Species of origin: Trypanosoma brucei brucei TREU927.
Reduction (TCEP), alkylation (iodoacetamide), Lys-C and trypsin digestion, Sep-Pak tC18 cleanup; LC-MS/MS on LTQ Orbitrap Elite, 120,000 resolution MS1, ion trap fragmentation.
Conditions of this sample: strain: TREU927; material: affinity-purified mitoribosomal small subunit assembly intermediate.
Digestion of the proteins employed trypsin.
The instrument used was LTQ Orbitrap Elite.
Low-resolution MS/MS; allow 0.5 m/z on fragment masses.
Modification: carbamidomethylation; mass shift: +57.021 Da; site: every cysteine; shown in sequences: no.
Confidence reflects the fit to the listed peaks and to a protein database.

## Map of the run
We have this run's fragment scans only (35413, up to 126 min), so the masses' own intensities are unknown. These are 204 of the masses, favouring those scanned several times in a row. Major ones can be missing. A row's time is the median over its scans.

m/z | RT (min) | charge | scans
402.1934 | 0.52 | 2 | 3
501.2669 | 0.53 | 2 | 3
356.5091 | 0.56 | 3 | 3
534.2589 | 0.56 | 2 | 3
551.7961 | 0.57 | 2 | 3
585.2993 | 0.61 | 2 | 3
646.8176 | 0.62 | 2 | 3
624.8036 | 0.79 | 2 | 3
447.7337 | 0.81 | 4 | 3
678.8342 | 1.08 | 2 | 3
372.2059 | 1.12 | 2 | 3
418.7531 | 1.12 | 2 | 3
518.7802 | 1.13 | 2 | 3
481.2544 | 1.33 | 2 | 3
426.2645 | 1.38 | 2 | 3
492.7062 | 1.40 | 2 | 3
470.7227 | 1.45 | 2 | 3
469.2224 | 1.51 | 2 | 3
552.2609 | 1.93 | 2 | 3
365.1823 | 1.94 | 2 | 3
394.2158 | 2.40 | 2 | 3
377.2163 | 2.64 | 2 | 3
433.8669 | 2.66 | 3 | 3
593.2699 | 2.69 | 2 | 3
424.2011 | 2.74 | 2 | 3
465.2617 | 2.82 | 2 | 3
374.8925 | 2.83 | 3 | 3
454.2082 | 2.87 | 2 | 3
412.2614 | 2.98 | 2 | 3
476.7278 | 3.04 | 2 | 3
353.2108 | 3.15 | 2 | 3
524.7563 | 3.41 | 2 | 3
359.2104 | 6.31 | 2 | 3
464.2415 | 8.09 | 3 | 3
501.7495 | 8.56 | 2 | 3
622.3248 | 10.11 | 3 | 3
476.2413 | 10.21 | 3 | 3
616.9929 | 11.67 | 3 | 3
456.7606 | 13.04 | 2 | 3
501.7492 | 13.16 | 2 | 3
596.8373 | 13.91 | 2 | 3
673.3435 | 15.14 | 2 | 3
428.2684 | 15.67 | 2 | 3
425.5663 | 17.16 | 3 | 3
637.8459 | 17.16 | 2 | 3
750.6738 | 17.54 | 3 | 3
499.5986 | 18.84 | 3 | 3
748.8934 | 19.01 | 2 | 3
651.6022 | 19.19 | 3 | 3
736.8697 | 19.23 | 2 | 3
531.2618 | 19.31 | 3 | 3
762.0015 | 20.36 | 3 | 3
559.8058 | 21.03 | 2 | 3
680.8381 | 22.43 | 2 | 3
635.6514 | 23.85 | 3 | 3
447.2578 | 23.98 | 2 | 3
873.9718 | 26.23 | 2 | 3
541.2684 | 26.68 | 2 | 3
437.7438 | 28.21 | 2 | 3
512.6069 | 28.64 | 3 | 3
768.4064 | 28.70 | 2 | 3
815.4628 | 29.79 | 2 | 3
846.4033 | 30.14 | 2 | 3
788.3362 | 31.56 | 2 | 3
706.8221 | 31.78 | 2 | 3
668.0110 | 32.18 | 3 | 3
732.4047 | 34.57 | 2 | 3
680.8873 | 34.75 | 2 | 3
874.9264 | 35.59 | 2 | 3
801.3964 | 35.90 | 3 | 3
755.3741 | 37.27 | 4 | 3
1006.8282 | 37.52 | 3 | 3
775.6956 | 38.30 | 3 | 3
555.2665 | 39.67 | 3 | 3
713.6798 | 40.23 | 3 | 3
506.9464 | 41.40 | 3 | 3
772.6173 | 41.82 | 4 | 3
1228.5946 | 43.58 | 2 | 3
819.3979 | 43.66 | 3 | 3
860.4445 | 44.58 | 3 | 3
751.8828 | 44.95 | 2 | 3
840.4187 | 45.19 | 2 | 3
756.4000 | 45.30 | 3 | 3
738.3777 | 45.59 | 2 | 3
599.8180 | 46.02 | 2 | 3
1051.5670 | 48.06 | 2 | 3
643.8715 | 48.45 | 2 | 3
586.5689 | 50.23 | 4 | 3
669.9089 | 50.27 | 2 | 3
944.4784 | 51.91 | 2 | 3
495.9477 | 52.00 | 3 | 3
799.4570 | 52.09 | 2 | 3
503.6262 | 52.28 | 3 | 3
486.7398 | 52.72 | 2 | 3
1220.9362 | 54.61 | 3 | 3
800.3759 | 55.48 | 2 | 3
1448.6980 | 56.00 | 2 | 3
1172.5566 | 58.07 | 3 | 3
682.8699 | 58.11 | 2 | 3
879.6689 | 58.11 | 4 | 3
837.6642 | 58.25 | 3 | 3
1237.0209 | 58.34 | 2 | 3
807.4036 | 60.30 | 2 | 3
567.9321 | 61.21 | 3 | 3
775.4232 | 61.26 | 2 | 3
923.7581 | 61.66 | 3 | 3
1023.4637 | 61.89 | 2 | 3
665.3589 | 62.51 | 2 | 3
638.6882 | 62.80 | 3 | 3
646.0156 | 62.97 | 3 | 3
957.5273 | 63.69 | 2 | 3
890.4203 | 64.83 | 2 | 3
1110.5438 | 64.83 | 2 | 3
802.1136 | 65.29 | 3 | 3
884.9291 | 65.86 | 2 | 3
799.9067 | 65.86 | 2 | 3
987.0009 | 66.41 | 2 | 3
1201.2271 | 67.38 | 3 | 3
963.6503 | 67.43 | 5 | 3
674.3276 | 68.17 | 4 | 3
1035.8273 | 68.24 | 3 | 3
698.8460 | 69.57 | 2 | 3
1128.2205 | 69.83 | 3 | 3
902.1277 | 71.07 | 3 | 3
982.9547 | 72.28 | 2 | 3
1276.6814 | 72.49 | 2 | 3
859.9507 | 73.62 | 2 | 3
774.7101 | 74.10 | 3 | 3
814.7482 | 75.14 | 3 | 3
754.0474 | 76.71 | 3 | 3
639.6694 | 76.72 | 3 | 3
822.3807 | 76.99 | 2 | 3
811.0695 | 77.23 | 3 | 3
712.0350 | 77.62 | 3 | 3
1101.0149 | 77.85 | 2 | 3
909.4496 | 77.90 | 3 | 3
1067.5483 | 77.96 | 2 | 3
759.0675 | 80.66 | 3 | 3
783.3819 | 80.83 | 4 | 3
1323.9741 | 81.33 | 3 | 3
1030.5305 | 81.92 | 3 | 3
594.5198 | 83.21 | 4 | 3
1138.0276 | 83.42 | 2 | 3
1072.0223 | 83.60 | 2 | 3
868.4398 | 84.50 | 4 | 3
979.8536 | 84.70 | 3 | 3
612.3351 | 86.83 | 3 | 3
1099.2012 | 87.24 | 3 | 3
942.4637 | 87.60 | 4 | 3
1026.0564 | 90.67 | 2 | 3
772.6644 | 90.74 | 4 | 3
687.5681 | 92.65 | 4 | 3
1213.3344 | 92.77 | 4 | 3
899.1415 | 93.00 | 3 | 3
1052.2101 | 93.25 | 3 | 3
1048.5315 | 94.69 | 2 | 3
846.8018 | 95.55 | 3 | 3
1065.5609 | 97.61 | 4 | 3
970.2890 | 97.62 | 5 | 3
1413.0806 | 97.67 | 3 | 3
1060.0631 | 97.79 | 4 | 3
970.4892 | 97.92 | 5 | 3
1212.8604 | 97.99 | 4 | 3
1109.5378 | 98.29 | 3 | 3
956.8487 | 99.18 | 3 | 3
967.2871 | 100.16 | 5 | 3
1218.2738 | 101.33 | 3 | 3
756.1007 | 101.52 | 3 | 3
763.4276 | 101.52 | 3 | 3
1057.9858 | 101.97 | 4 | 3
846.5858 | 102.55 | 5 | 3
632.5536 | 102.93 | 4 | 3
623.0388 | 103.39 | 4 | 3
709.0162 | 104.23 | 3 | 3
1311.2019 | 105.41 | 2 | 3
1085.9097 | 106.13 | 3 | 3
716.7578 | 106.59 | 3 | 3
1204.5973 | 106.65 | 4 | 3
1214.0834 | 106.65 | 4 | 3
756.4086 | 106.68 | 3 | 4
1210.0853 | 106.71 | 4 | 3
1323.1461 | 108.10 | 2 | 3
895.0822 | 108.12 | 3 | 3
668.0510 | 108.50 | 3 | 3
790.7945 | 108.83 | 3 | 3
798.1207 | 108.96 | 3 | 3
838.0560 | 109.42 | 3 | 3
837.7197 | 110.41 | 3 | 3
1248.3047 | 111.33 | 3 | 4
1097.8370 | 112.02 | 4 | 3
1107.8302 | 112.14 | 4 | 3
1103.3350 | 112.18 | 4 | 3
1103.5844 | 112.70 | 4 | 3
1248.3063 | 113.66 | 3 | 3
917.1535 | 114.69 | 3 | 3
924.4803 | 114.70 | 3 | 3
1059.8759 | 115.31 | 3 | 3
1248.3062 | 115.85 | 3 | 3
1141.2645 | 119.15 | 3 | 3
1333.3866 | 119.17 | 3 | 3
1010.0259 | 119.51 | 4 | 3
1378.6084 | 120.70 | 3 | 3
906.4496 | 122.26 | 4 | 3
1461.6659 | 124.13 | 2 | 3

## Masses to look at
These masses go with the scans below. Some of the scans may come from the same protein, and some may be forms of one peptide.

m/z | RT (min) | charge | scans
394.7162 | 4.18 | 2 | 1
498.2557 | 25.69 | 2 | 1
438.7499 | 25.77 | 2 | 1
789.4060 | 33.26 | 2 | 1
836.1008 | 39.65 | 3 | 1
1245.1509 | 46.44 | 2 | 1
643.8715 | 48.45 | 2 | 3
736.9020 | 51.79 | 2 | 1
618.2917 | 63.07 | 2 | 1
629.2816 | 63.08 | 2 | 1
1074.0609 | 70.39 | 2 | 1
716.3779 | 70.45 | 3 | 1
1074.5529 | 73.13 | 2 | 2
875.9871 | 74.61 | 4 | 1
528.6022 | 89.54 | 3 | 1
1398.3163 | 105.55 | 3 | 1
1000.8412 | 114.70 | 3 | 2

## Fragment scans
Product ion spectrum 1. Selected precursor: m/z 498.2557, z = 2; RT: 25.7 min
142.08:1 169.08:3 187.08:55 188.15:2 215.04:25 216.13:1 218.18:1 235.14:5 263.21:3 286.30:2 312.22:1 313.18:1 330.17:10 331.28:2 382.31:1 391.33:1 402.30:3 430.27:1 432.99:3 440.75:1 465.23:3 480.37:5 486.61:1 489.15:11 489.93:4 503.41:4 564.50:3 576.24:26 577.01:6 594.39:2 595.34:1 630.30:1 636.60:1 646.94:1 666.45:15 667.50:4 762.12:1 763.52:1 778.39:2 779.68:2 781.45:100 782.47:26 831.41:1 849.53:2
Proposed peptide: DVDYTALAK
Estimated confidence: 99%
Source protein: Uncharacterized protein (Tb06.26G9.580, Q587C2)
Labelled peaks: y7 = 781.45, a2 = 187.08, b5-H2O = 576.24, y7 13C = 782.47, b2 = 215.04, y6 = 666.45, parent-H2O++ = 489.15, b3 = 330.17, y5 = 503.41, y6 13C = 667.50, y4 = 402.30, a4 = 465.23

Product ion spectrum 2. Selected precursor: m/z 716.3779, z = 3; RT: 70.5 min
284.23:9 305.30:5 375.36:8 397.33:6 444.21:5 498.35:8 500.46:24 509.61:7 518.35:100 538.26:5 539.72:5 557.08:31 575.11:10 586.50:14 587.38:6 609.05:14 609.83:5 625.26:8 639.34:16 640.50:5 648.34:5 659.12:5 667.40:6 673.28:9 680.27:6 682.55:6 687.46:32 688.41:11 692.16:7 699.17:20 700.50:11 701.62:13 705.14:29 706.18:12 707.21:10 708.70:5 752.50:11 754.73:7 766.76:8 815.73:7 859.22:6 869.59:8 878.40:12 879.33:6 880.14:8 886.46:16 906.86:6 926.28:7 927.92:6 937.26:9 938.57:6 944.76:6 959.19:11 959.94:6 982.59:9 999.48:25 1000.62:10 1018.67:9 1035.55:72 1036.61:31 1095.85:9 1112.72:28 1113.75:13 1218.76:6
Proposed peptide: LSNEQSNLLIPWLTNYNK
Estimated confidence: 99%
Source protein: Uncharacterized protein (Tb06.26G9.580, Q587C2)
Labelled peaks: y8++ = 518.35, y8 = 1035.55, y11++ = 687.46, b10++ = 557.08, y8 13C = 1036.61, b10 = 1112.72, b9 = 999.48, b9++ = 500.46, b8 = 886.46, y5 = 639.34, b10 13C = 1113.75, y6 = 752.50, b9 13C = 1000.62, y9++ = 575.11, y7 = 938.57, y5 13C = 640.50, b4 = 444.21, y4 = 538.26

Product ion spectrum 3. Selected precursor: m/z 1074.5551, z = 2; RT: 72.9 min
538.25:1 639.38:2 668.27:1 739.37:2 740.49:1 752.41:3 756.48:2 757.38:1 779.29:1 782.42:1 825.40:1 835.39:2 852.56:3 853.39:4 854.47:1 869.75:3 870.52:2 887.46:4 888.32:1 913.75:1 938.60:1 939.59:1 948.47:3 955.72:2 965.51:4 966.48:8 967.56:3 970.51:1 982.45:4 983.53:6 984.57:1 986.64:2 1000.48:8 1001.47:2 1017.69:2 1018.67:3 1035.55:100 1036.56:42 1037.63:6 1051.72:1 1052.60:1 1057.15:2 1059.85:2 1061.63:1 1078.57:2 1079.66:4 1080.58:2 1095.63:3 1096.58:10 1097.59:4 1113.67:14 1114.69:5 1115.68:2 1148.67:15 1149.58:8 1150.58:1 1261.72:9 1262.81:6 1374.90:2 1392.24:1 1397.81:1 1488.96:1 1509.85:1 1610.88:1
Compared with scan 2, the neutral mass is about 0.98 Da heavier. Shared peaks include scan 2's y4, y5, y6 and y8.
Proposed peptide: LSN(+0.98)EQSNLLIPWLTNYNK
Estimated confidence: 80%
Close rivals: LSNEQ(+0.98)SNLLIPWLTNYNK (15%)
Source protein: Uncharacterized protein (Tb06.26G9.580, Q587C2)
Labelled peaks for the leading candidate: y8 = 1035.55, y8 13C = 1036.56, y9 = 1148.67, b10 = 1113.67, b10-NH3 = 1096.58, y10 = 1261.72, y9 13C = 1149.58, b9 = 1000.48, b9-NH3 = 983.53, y10 13C = 1262.81, b10 13C = 1114.69, b8 = 887.46, b10-NH3 13C = 1097.59, y16-H2O++ = 965.51, b9-H2O = 982.45, y14++ = 852.56, y6 = 752.41, b10-H2O = 1095.63, b9 13C = 1001.47, y5 = 639.38, y11 = 1374.90, b13 = 1509.85, b14 = 1610.88, b9-NH3 13C = 984.57, y4 = 538.25, b8 13C = 888.32

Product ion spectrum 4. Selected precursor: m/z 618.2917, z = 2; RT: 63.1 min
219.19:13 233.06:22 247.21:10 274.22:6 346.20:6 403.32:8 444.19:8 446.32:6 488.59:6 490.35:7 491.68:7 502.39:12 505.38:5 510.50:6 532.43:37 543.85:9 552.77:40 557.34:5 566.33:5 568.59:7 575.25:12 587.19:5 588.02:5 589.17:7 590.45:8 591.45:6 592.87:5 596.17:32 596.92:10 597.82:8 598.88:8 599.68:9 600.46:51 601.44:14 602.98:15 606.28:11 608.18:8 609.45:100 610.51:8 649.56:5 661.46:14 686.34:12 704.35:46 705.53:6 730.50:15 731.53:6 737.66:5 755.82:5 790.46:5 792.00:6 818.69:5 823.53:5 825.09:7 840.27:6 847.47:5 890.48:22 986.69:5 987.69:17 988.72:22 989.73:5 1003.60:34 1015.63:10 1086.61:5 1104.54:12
Proposed peptide: TTNEEEWLTL
Estimated confidence: 99%
Source protein: Uncharacterized protein (Tb06.26G9.580, Q587C2)
Labelled peaks: parent-H2O++ = 609.45, b6 = 704.35, y4 = 532.43, b8 = 1003.60, b7 = 890.48, y5 = 661.46, b5 = 575.25, b9 = 1104.54, b6-H2O = 686.34, y8-H2O = 1015.63, b4 = 446.32, y3 = 346.20, b6 13C = 705.53, b5-H2O = 557.34, y6 = 790.46, b9-H2O = 1086.61

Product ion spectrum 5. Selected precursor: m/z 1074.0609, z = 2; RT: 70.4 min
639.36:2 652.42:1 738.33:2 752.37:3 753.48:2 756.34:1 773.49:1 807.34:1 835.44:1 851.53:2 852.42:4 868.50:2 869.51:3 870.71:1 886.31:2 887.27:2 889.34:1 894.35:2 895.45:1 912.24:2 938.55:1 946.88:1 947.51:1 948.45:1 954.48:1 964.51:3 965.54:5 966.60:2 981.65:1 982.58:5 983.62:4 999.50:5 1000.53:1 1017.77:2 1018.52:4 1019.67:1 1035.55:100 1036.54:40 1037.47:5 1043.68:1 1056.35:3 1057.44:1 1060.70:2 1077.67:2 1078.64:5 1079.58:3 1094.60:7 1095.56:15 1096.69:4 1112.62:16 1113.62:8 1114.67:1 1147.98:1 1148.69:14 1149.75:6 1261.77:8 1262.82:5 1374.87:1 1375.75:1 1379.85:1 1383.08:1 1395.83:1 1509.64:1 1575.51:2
Same neutral mass as scan 2, at another charge and at about the same time. Shared peaks include scan 2's b8, b9, b10, y5, y6 and y8.
Proposed peptide: LSNEQSNLLIPWLTNYNK
Estimated confidence: 99%
Source protein: Uncharacterized protein (Tb06.26G9.580, Q587C2)
Labelled peaks: y8 = 1035.55, y8 13C = 1036.54, b10 = 1112.62, b10-NH3 = 1095.56, y9 = 1148.69, y10 = 1261.77, b10 13C = 1113.62, b10-H2O = 1094.60, y9 13C = 1149.75, b9 = 999.50, b9-NH3 = 982.58, y10 13C = 1262.82, b10-NH3 13C = 1096.69, y14++ = 852.42, b9-NH3 13C = 983.62, y8-NH3 = 1018.52, b8-NH3 = 869.51, y6 = 752.37, y5 = 639.36, b8 = 886.31, b8 13C = 887.27, y8-NH3 13C = 1019.67, b9 13C = 1000.53

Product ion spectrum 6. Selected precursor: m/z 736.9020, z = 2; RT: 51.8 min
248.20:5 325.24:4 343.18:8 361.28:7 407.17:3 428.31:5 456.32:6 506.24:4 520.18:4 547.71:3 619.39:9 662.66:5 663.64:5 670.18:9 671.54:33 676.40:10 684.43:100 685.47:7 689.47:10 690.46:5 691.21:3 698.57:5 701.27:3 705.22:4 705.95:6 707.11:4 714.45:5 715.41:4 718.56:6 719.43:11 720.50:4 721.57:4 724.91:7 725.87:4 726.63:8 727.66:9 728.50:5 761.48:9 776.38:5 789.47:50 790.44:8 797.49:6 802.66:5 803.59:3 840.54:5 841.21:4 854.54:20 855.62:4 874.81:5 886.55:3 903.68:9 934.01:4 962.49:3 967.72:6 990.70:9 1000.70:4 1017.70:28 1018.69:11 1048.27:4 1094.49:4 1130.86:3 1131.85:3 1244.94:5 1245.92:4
Proposed peptide: VCFVLGIPPSEVR
Estimated confidence: 99%
Source protein: Uncharacterized protein (Tb06.26G9.580, Q587C2)
Labelled peaks: y6 = 684.43, b7 = 789.47, y8 = 854.54, b6 = 676.40, a7 = 761.48, b5 = 619.39, parent-H2O++ = 727.66, y6++ = 343.18, b7 13C = 790.44, y6 13C = 685.47, y7 = 797.49, y9 = 967.72, y8 13C = 855.62, b4 = 506.24, b8 = 886.55, b3 = 407.17

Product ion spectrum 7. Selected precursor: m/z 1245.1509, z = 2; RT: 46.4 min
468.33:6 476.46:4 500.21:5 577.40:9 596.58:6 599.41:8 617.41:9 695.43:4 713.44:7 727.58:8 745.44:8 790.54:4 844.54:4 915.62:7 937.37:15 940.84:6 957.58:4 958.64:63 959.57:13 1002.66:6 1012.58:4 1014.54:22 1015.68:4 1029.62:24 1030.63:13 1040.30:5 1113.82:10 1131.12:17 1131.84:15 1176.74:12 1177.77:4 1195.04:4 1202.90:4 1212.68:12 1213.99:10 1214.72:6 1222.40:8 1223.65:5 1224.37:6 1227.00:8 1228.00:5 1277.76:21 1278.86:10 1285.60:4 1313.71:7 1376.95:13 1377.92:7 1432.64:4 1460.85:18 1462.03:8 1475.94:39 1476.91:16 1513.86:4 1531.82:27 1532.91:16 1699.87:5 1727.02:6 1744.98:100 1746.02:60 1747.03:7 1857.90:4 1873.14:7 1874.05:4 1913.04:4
Proposed peptide: VETGVMKPGDVVTFAPANVTTEVK
Estimated confidence: 99%
Source protein: Elongation factor 1-alpha 1 (TEF1, P86934)
Labelled peaks: y17 = 1744.98, y9 = 958.64, y17 13C = 1746.02, y14 = 1475.94, b15 = 1531.82, y10 = 1029.62, b10 = 1014.54, y12 = 1277.76, b14 = 1460.85, y22++ = 1131.12, b15 13C = 1532.91, y14 13C = 1476.91, y18++ = 937.37, y10 13C = 1030.63, y13 = 1376.95, y9 13C = 959.57, b12 = 1212.68, y11 = 1176.74, b11 or b22-H2O++ = 1113.82, y12 13C = 1278.86, y5 = 577.40, b6 = 617.41, b7 = 745.44, b14 13C = 1462.03, b7-H2O = 727.58, b6-H2O = 599.41, b13 = 1313.71, y13 13C = 1377.92, y18 = 1873.14, y19++ = 1002.66, b5-H2O = 468.33, y17-H2O = 1727.02, b17 = 1699.87, y7 = 790.54, y18 13C = 1874.05, y11 13C = 1177.77, y4 = 476.46, y8-NH3 = 844.54, b19 = 1913.04, b10 13C = 1015.68, y10-NH3 = 1012.58, b15-H2O = 1513.86

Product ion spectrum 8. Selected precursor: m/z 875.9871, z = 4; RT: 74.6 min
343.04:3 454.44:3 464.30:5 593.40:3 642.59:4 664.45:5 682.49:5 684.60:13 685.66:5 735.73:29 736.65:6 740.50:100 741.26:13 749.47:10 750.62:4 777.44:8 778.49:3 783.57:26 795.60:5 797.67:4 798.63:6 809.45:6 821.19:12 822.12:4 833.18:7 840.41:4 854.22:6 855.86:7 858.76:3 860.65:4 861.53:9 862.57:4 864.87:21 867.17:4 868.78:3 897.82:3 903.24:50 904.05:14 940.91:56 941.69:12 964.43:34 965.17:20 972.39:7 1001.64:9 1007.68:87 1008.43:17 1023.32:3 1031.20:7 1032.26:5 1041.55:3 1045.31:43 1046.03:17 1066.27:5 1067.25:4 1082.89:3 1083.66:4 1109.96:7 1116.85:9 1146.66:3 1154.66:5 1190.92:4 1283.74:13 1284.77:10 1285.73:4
Proposed peptide: GPTLLEALDMLEPPVRPSDKPLRLPLQDVYK
Estimated confidence: 99%
Source protein: Elongation factor 1-alpha 1 (TEF1, P86934)
Labelled peaks: y19+++ = 740.50, b19-H2O++ or y26+++ = 1007.68, y24+++ = 940.91, y23+++ = 903.24, y27+++ = 1045.31, y25+++ = 964.43, y12++ = 735.73, y22+++ = 864.87, b12 = 1283.74, y21+++ = 821.19, b12 13C = 1284.77, b7-H2O = 664.45, b8 = 795.60, b7 = 682.49, b5-H2O = 464.30, b11 = 1154.66, b16++ = 867.17, b6-H2O = 593.40, b10 = 1041.55

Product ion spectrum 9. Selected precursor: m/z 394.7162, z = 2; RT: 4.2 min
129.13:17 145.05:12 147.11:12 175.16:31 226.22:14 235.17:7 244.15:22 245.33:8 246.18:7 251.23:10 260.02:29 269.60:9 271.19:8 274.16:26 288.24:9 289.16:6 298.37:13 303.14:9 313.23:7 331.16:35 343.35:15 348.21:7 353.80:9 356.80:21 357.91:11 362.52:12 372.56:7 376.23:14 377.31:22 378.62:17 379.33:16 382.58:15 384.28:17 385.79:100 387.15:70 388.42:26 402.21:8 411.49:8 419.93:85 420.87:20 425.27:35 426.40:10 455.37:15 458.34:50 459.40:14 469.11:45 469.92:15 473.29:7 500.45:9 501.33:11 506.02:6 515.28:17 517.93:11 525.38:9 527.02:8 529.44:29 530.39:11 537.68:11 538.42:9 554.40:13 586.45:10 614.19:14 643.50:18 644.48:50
Proposed peptide: SGDAAIVR
Estimated confidence: 99%
Source protein: Elongation factor 1-alpha 1 (TEF1, P86934)
Labelled peaks: parent-H2O++ = 385.79, y3 = 387.15, y6 = 644.48, y4 = 458.34, b4 = 331.16, y1 = 175.16, b3 = 260.02, y5 = 529.44, y2 = 274.16, b6 = 515.28, b5-H2O = 384.28, y4 13C = 459.40, b2 = 145.05, y5 13C = 530.39, b5 = 402.21, b4-H2O = 313.23

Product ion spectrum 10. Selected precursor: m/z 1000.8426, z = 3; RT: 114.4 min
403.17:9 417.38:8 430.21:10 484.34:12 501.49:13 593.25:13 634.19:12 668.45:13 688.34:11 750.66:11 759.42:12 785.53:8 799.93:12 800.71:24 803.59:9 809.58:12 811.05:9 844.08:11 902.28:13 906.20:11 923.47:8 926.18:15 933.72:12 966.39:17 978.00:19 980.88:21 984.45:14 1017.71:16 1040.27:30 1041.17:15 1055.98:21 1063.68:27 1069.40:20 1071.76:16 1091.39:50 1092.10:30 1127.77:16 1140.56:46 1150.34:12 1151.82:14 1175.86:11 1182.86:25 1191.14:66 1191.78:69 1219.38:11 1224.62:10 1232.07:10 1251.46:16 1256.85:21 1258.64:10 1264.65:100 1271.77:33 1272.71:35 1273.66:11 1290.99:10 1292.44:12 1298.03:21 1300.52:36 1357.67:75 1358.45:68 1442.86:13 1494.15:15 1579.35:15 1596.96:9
Proposed peptide: no reliable match

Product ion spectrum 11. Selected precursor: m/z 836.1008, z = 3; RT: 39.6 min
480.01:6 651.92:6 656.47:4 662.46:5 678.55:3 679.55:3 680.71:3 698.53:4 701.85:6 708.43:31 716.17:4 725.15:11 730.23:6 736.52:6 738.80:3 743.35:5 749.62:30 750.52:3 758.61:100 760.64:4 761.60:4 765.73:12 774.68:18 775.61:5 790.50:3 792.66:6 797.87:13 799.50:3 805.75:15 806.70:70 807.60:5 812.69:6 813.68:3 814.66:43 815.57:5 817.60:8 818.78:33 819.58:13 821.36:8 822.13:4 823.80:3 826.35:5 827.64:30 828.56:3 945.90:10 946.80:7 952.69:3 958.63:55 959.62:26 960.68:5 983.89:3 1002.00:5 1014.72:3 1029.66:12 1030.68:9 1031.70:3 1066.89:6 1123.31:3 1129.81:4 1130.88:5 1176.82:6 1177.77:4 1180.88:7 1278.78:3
Proposed peptide: unknown

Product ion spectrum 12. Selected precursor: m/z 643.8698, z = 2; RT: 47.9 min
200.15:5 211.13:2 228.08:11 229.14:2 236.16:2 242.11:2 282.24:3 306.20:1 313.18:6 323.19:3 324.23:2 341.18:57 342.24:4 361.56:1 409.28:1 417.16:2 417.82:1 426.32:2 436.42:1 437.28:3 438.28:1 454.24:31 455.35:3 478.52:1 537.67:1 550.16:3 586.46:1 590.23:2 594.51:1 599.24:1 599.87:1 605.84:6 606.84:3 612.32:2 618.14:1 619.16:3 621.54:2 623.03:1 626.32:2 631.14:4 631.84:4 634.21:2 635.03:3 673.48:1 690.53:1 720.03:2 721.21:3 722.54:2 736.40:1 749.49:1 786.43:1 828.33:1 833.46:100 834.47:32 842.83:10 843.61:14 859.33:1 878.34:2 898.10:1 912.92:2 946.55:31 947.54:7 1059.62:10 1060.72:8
Proposed peptide: NLLLPPTYLDK
Estimated confidence: 99%
Source protein: Uncharacterized protein (Tb06.26G9.580, Q587C2)
Labelled peaks: y7 = 833.46, b3 = 341.18, y7 13C = 834.47, b4 = 454.24, y8 = 946.55, b2 = 228.08, y9 = 1059.62, y9 13C = 1060.72, y8 13C = 947.54, a3 = 313.18, a2 = 200.15, b4 13C = 455.35, parent-H2O++ = 635.03, b4-NH3 = 437.28, b3-H2O = 323.19, b2-NH3 = 211.13

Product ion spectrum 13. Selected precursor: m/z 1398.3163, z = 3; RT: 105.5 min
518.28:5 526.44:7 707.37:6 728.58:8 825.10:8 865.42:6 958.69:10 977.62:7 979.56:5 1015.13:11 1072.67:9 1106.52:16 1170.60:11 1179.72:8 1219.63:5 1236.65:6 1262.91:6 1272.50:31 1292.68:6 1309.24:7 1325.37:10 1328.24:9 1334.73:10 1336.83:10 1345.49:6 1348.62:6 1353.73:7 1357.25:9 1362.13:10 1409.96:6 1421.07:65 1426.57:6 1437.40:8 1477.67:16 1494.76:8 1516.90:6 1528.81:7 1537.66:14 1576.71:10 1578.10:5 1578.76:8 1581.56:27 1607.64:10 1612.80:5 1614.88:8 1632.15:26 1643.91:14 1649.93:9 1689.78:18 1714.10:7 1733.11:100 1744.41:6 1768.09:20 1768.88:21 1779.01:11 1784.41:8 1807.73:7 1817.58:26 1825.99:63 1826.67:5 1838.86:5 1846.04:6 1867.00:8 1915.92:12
Proposed peptide: unassigned

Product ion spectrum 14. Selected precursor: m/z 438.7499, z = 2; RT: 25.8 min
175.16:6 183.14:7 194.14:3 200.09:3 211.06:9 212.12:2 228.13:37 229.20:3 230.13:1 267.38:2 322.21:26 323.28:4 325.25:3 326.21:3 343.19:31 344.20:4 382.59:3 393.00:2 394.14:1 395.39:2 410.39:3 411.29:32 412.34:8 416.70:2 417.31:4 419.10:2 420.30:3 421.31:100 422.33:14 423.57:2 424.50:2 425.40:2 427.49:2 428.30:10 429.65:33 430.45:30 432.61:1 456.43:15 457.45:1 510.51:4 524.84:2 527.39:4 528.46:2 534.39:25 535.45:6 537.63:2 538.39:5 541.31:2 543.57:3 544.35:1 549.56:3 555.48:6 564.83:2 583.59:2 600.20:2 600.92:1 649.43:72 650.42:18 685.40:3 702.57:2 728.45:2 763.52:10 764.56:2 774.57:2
Proposed peptide: LNDIVFR
Estimated confidence: 99%
Source protein: Uncharacterized protein (Tb06.26G9.580, Q587C2)
Labelled peaks: y3 = 421.31, y5 = 649.43, b2 = 228.13, parent-H2O++ = 429.65, b3 = 343.19, y2 = 322.21, y4 = 534.39, y5 13C = 650.42, b4 = 456.43, y3 13C = 422.33, y6 = 763.52, a4 = 428.30, b2-NH3 = 211.06, y1 = 175.16, b5 = 555.48, y4 13C = 535.45, b5-NH3 = 538.39, a5 = 527.39, b6-NH3 = 685.40, a2 = 200.09, b3-NH3 = 326.21, y6 13C = 764.56, b4 13C = 457.45

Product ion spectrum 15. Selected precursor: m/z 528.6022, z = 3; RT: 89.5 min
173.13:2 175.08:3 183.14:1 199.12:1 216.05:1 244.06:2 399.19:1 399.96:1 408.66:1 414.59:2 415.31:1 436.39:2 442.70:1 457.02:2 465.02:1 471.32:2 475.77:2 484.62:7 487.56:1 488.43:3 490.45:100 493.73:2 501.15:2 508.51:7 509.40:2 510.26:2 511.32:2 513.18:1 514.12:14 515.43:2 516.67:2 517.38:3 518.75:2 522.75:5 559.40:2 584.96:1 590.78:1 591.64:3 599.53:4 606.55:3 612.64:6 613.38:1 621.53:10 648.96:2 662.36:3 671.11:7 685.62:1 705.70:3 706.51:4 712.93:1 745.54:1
Proposed peptide: no peptide assigned

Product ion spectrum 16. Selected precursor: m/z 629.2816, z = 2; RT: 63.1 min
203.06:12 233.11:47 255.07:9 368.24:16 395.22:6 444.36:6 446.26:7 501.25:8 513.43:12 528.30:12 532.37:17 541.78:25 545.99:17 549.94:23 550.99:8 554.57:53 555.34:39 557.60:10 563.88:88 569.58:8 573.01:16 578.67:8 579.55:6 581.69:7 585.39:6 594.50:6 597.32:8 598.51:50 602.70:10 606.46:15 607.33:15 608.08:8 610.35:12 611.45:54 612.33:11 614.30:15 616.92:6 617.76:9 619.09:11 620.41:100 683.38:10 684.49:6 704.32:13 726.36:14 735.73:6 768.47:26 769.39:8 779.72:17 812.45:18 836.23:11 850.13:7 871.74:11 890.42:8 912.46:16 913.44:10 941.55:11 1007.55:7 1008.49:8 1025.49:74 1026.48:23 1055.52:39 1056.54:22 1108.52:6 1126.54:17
Compared with scan 4, this peptide measures about 21.98 Da heavier. The peaks in common include that scan's b4 and y4. Shifted by that mass: scan 4's b6 to 726.36, b7 to 912.46, b8 to 1025.49, b9 to 1126.54, y5 to 683.38.
Proposed peptide: TTNEEEWLTL with a sodium ion in place of a proton (+21.982 Da); the site is not settled
Estimated confidence: 90%
Source protein: Uncharacterized protein (Tb06.26G9.580, Q587C2)
Labelled peaks: parent-H2O++ = 620.41, b8 = 1025.49, y2 = 233.11, y8 = 1055.52, b8 13C = 1026.48, y8 13C = 1056.54, y6 = 812.45, y4 = 532.37, b9 = 1126.54, b7 = 912.46, b6 = 726.36, b2 = 203.06, y7 = 941.55, b7 13C = 913.44, y5 = 683.38, b8-NH3 = 1008.49, b8-H2O = 1007.55, b4 = 446.26, b9-H2O = 1108.52

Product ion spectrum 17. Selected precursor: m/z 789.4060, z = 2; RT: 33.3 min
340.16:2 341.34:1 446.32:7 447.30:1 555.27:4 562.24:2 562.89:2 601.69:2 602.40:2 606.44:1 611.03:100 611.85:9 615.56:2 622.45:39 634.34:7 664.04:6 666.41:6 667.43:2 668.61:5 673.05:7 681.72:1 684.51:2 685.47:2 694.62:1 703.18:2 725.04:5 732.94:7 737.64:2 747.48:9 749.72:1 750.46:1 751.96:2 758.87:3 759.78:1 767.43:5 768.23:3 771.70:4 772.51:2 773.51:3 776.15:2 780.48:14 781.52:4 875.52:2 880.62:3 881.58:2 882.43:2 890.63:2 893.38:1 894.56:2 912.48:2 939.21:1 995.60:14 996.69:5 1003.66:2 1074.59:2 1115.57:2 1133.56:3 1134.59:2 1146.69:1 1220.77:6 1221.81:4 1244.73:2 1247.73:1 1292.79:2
Proposed peptide: ELDPKDVDYTALAK
Estimated confidence: 99%
Source protein: Uncharacterized protein (Tb06.26G9.580, Q587C2)
Labelled peaks: y11++ = 611.03, y9 = 995.60, y11 = 1220.77, y6 = 666.41, y9 13C = 996.69, y12++ = 668.61, y13++ = 725.04, y11 13C = 1221.81, y8 = 880.62, b8 = 912.48, b8-H2O = 894.56, y6 13C = 667.43

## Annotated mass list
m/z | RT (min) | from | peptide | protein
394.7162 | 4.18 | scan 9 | SGDAAIVR | TEF1
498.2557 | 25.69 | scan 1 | DVDYTALAK | Tb06.26G9.580
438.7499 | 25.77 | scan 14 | LNDIVFR | Tb06.26G9.580
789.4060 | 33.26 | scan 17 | ELDPKDVDYTALAK | Tb06.26G9.580
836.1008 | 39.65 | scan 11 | unassigned | -
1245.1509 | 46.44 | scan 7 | VETGVMKPGDVVTFAPANVTTEVK | TEF1
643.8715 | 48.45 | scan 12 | NLLLPPTYLDK | Tb06.26G9.580
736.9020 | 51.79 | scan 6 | VCFVLGIPPSEVR | Tb06.26G9.580
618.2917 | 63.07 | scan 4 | TTNEEEWLTL | Tb06.26G9.580
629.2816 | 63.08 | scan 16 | TTNEEEWLTL with a sodium ion in place of a proton (+21.982 Da); the site is not settled | Tb06.26G9.580
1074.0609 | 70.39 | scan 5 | LSNEQSNLLIPWLTNYNK | Tb06.26G9.580
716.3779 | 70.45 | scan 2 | LSNEQSNLLIPWLTNYNK | Tb06.26G9.580
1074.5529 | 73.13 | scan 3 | LSN(+0.98)EQSNLLIPWLTNYNK (site uncertain) | Tb06.26G9.580
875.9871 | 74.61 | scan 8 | GPTLLEALDMLEPPVRPSDKPLRLPLQDVYK | TEF1
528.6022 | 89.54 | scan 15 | unassigned | -
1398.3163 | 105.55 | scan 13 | unassigned | -
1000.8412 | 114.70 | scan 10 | unassigned | -

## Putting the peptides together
- Scans 1, 2, 3, 4, 5, 6, 12, 14, 16 and 17: 7 peptides of Uncharacterized protein (Tb06.26G9.580, Q587C2). These scans cover residues 328-340, 343-353 and 359-407 of its 407 residues.
- Scans 7, 8 and 9: 3 peptides of Elongation factor 1-alpha 1 (TEF1, P86934). These scans cover residues 213-243, 255-278 and 384-391 of its 449 residues.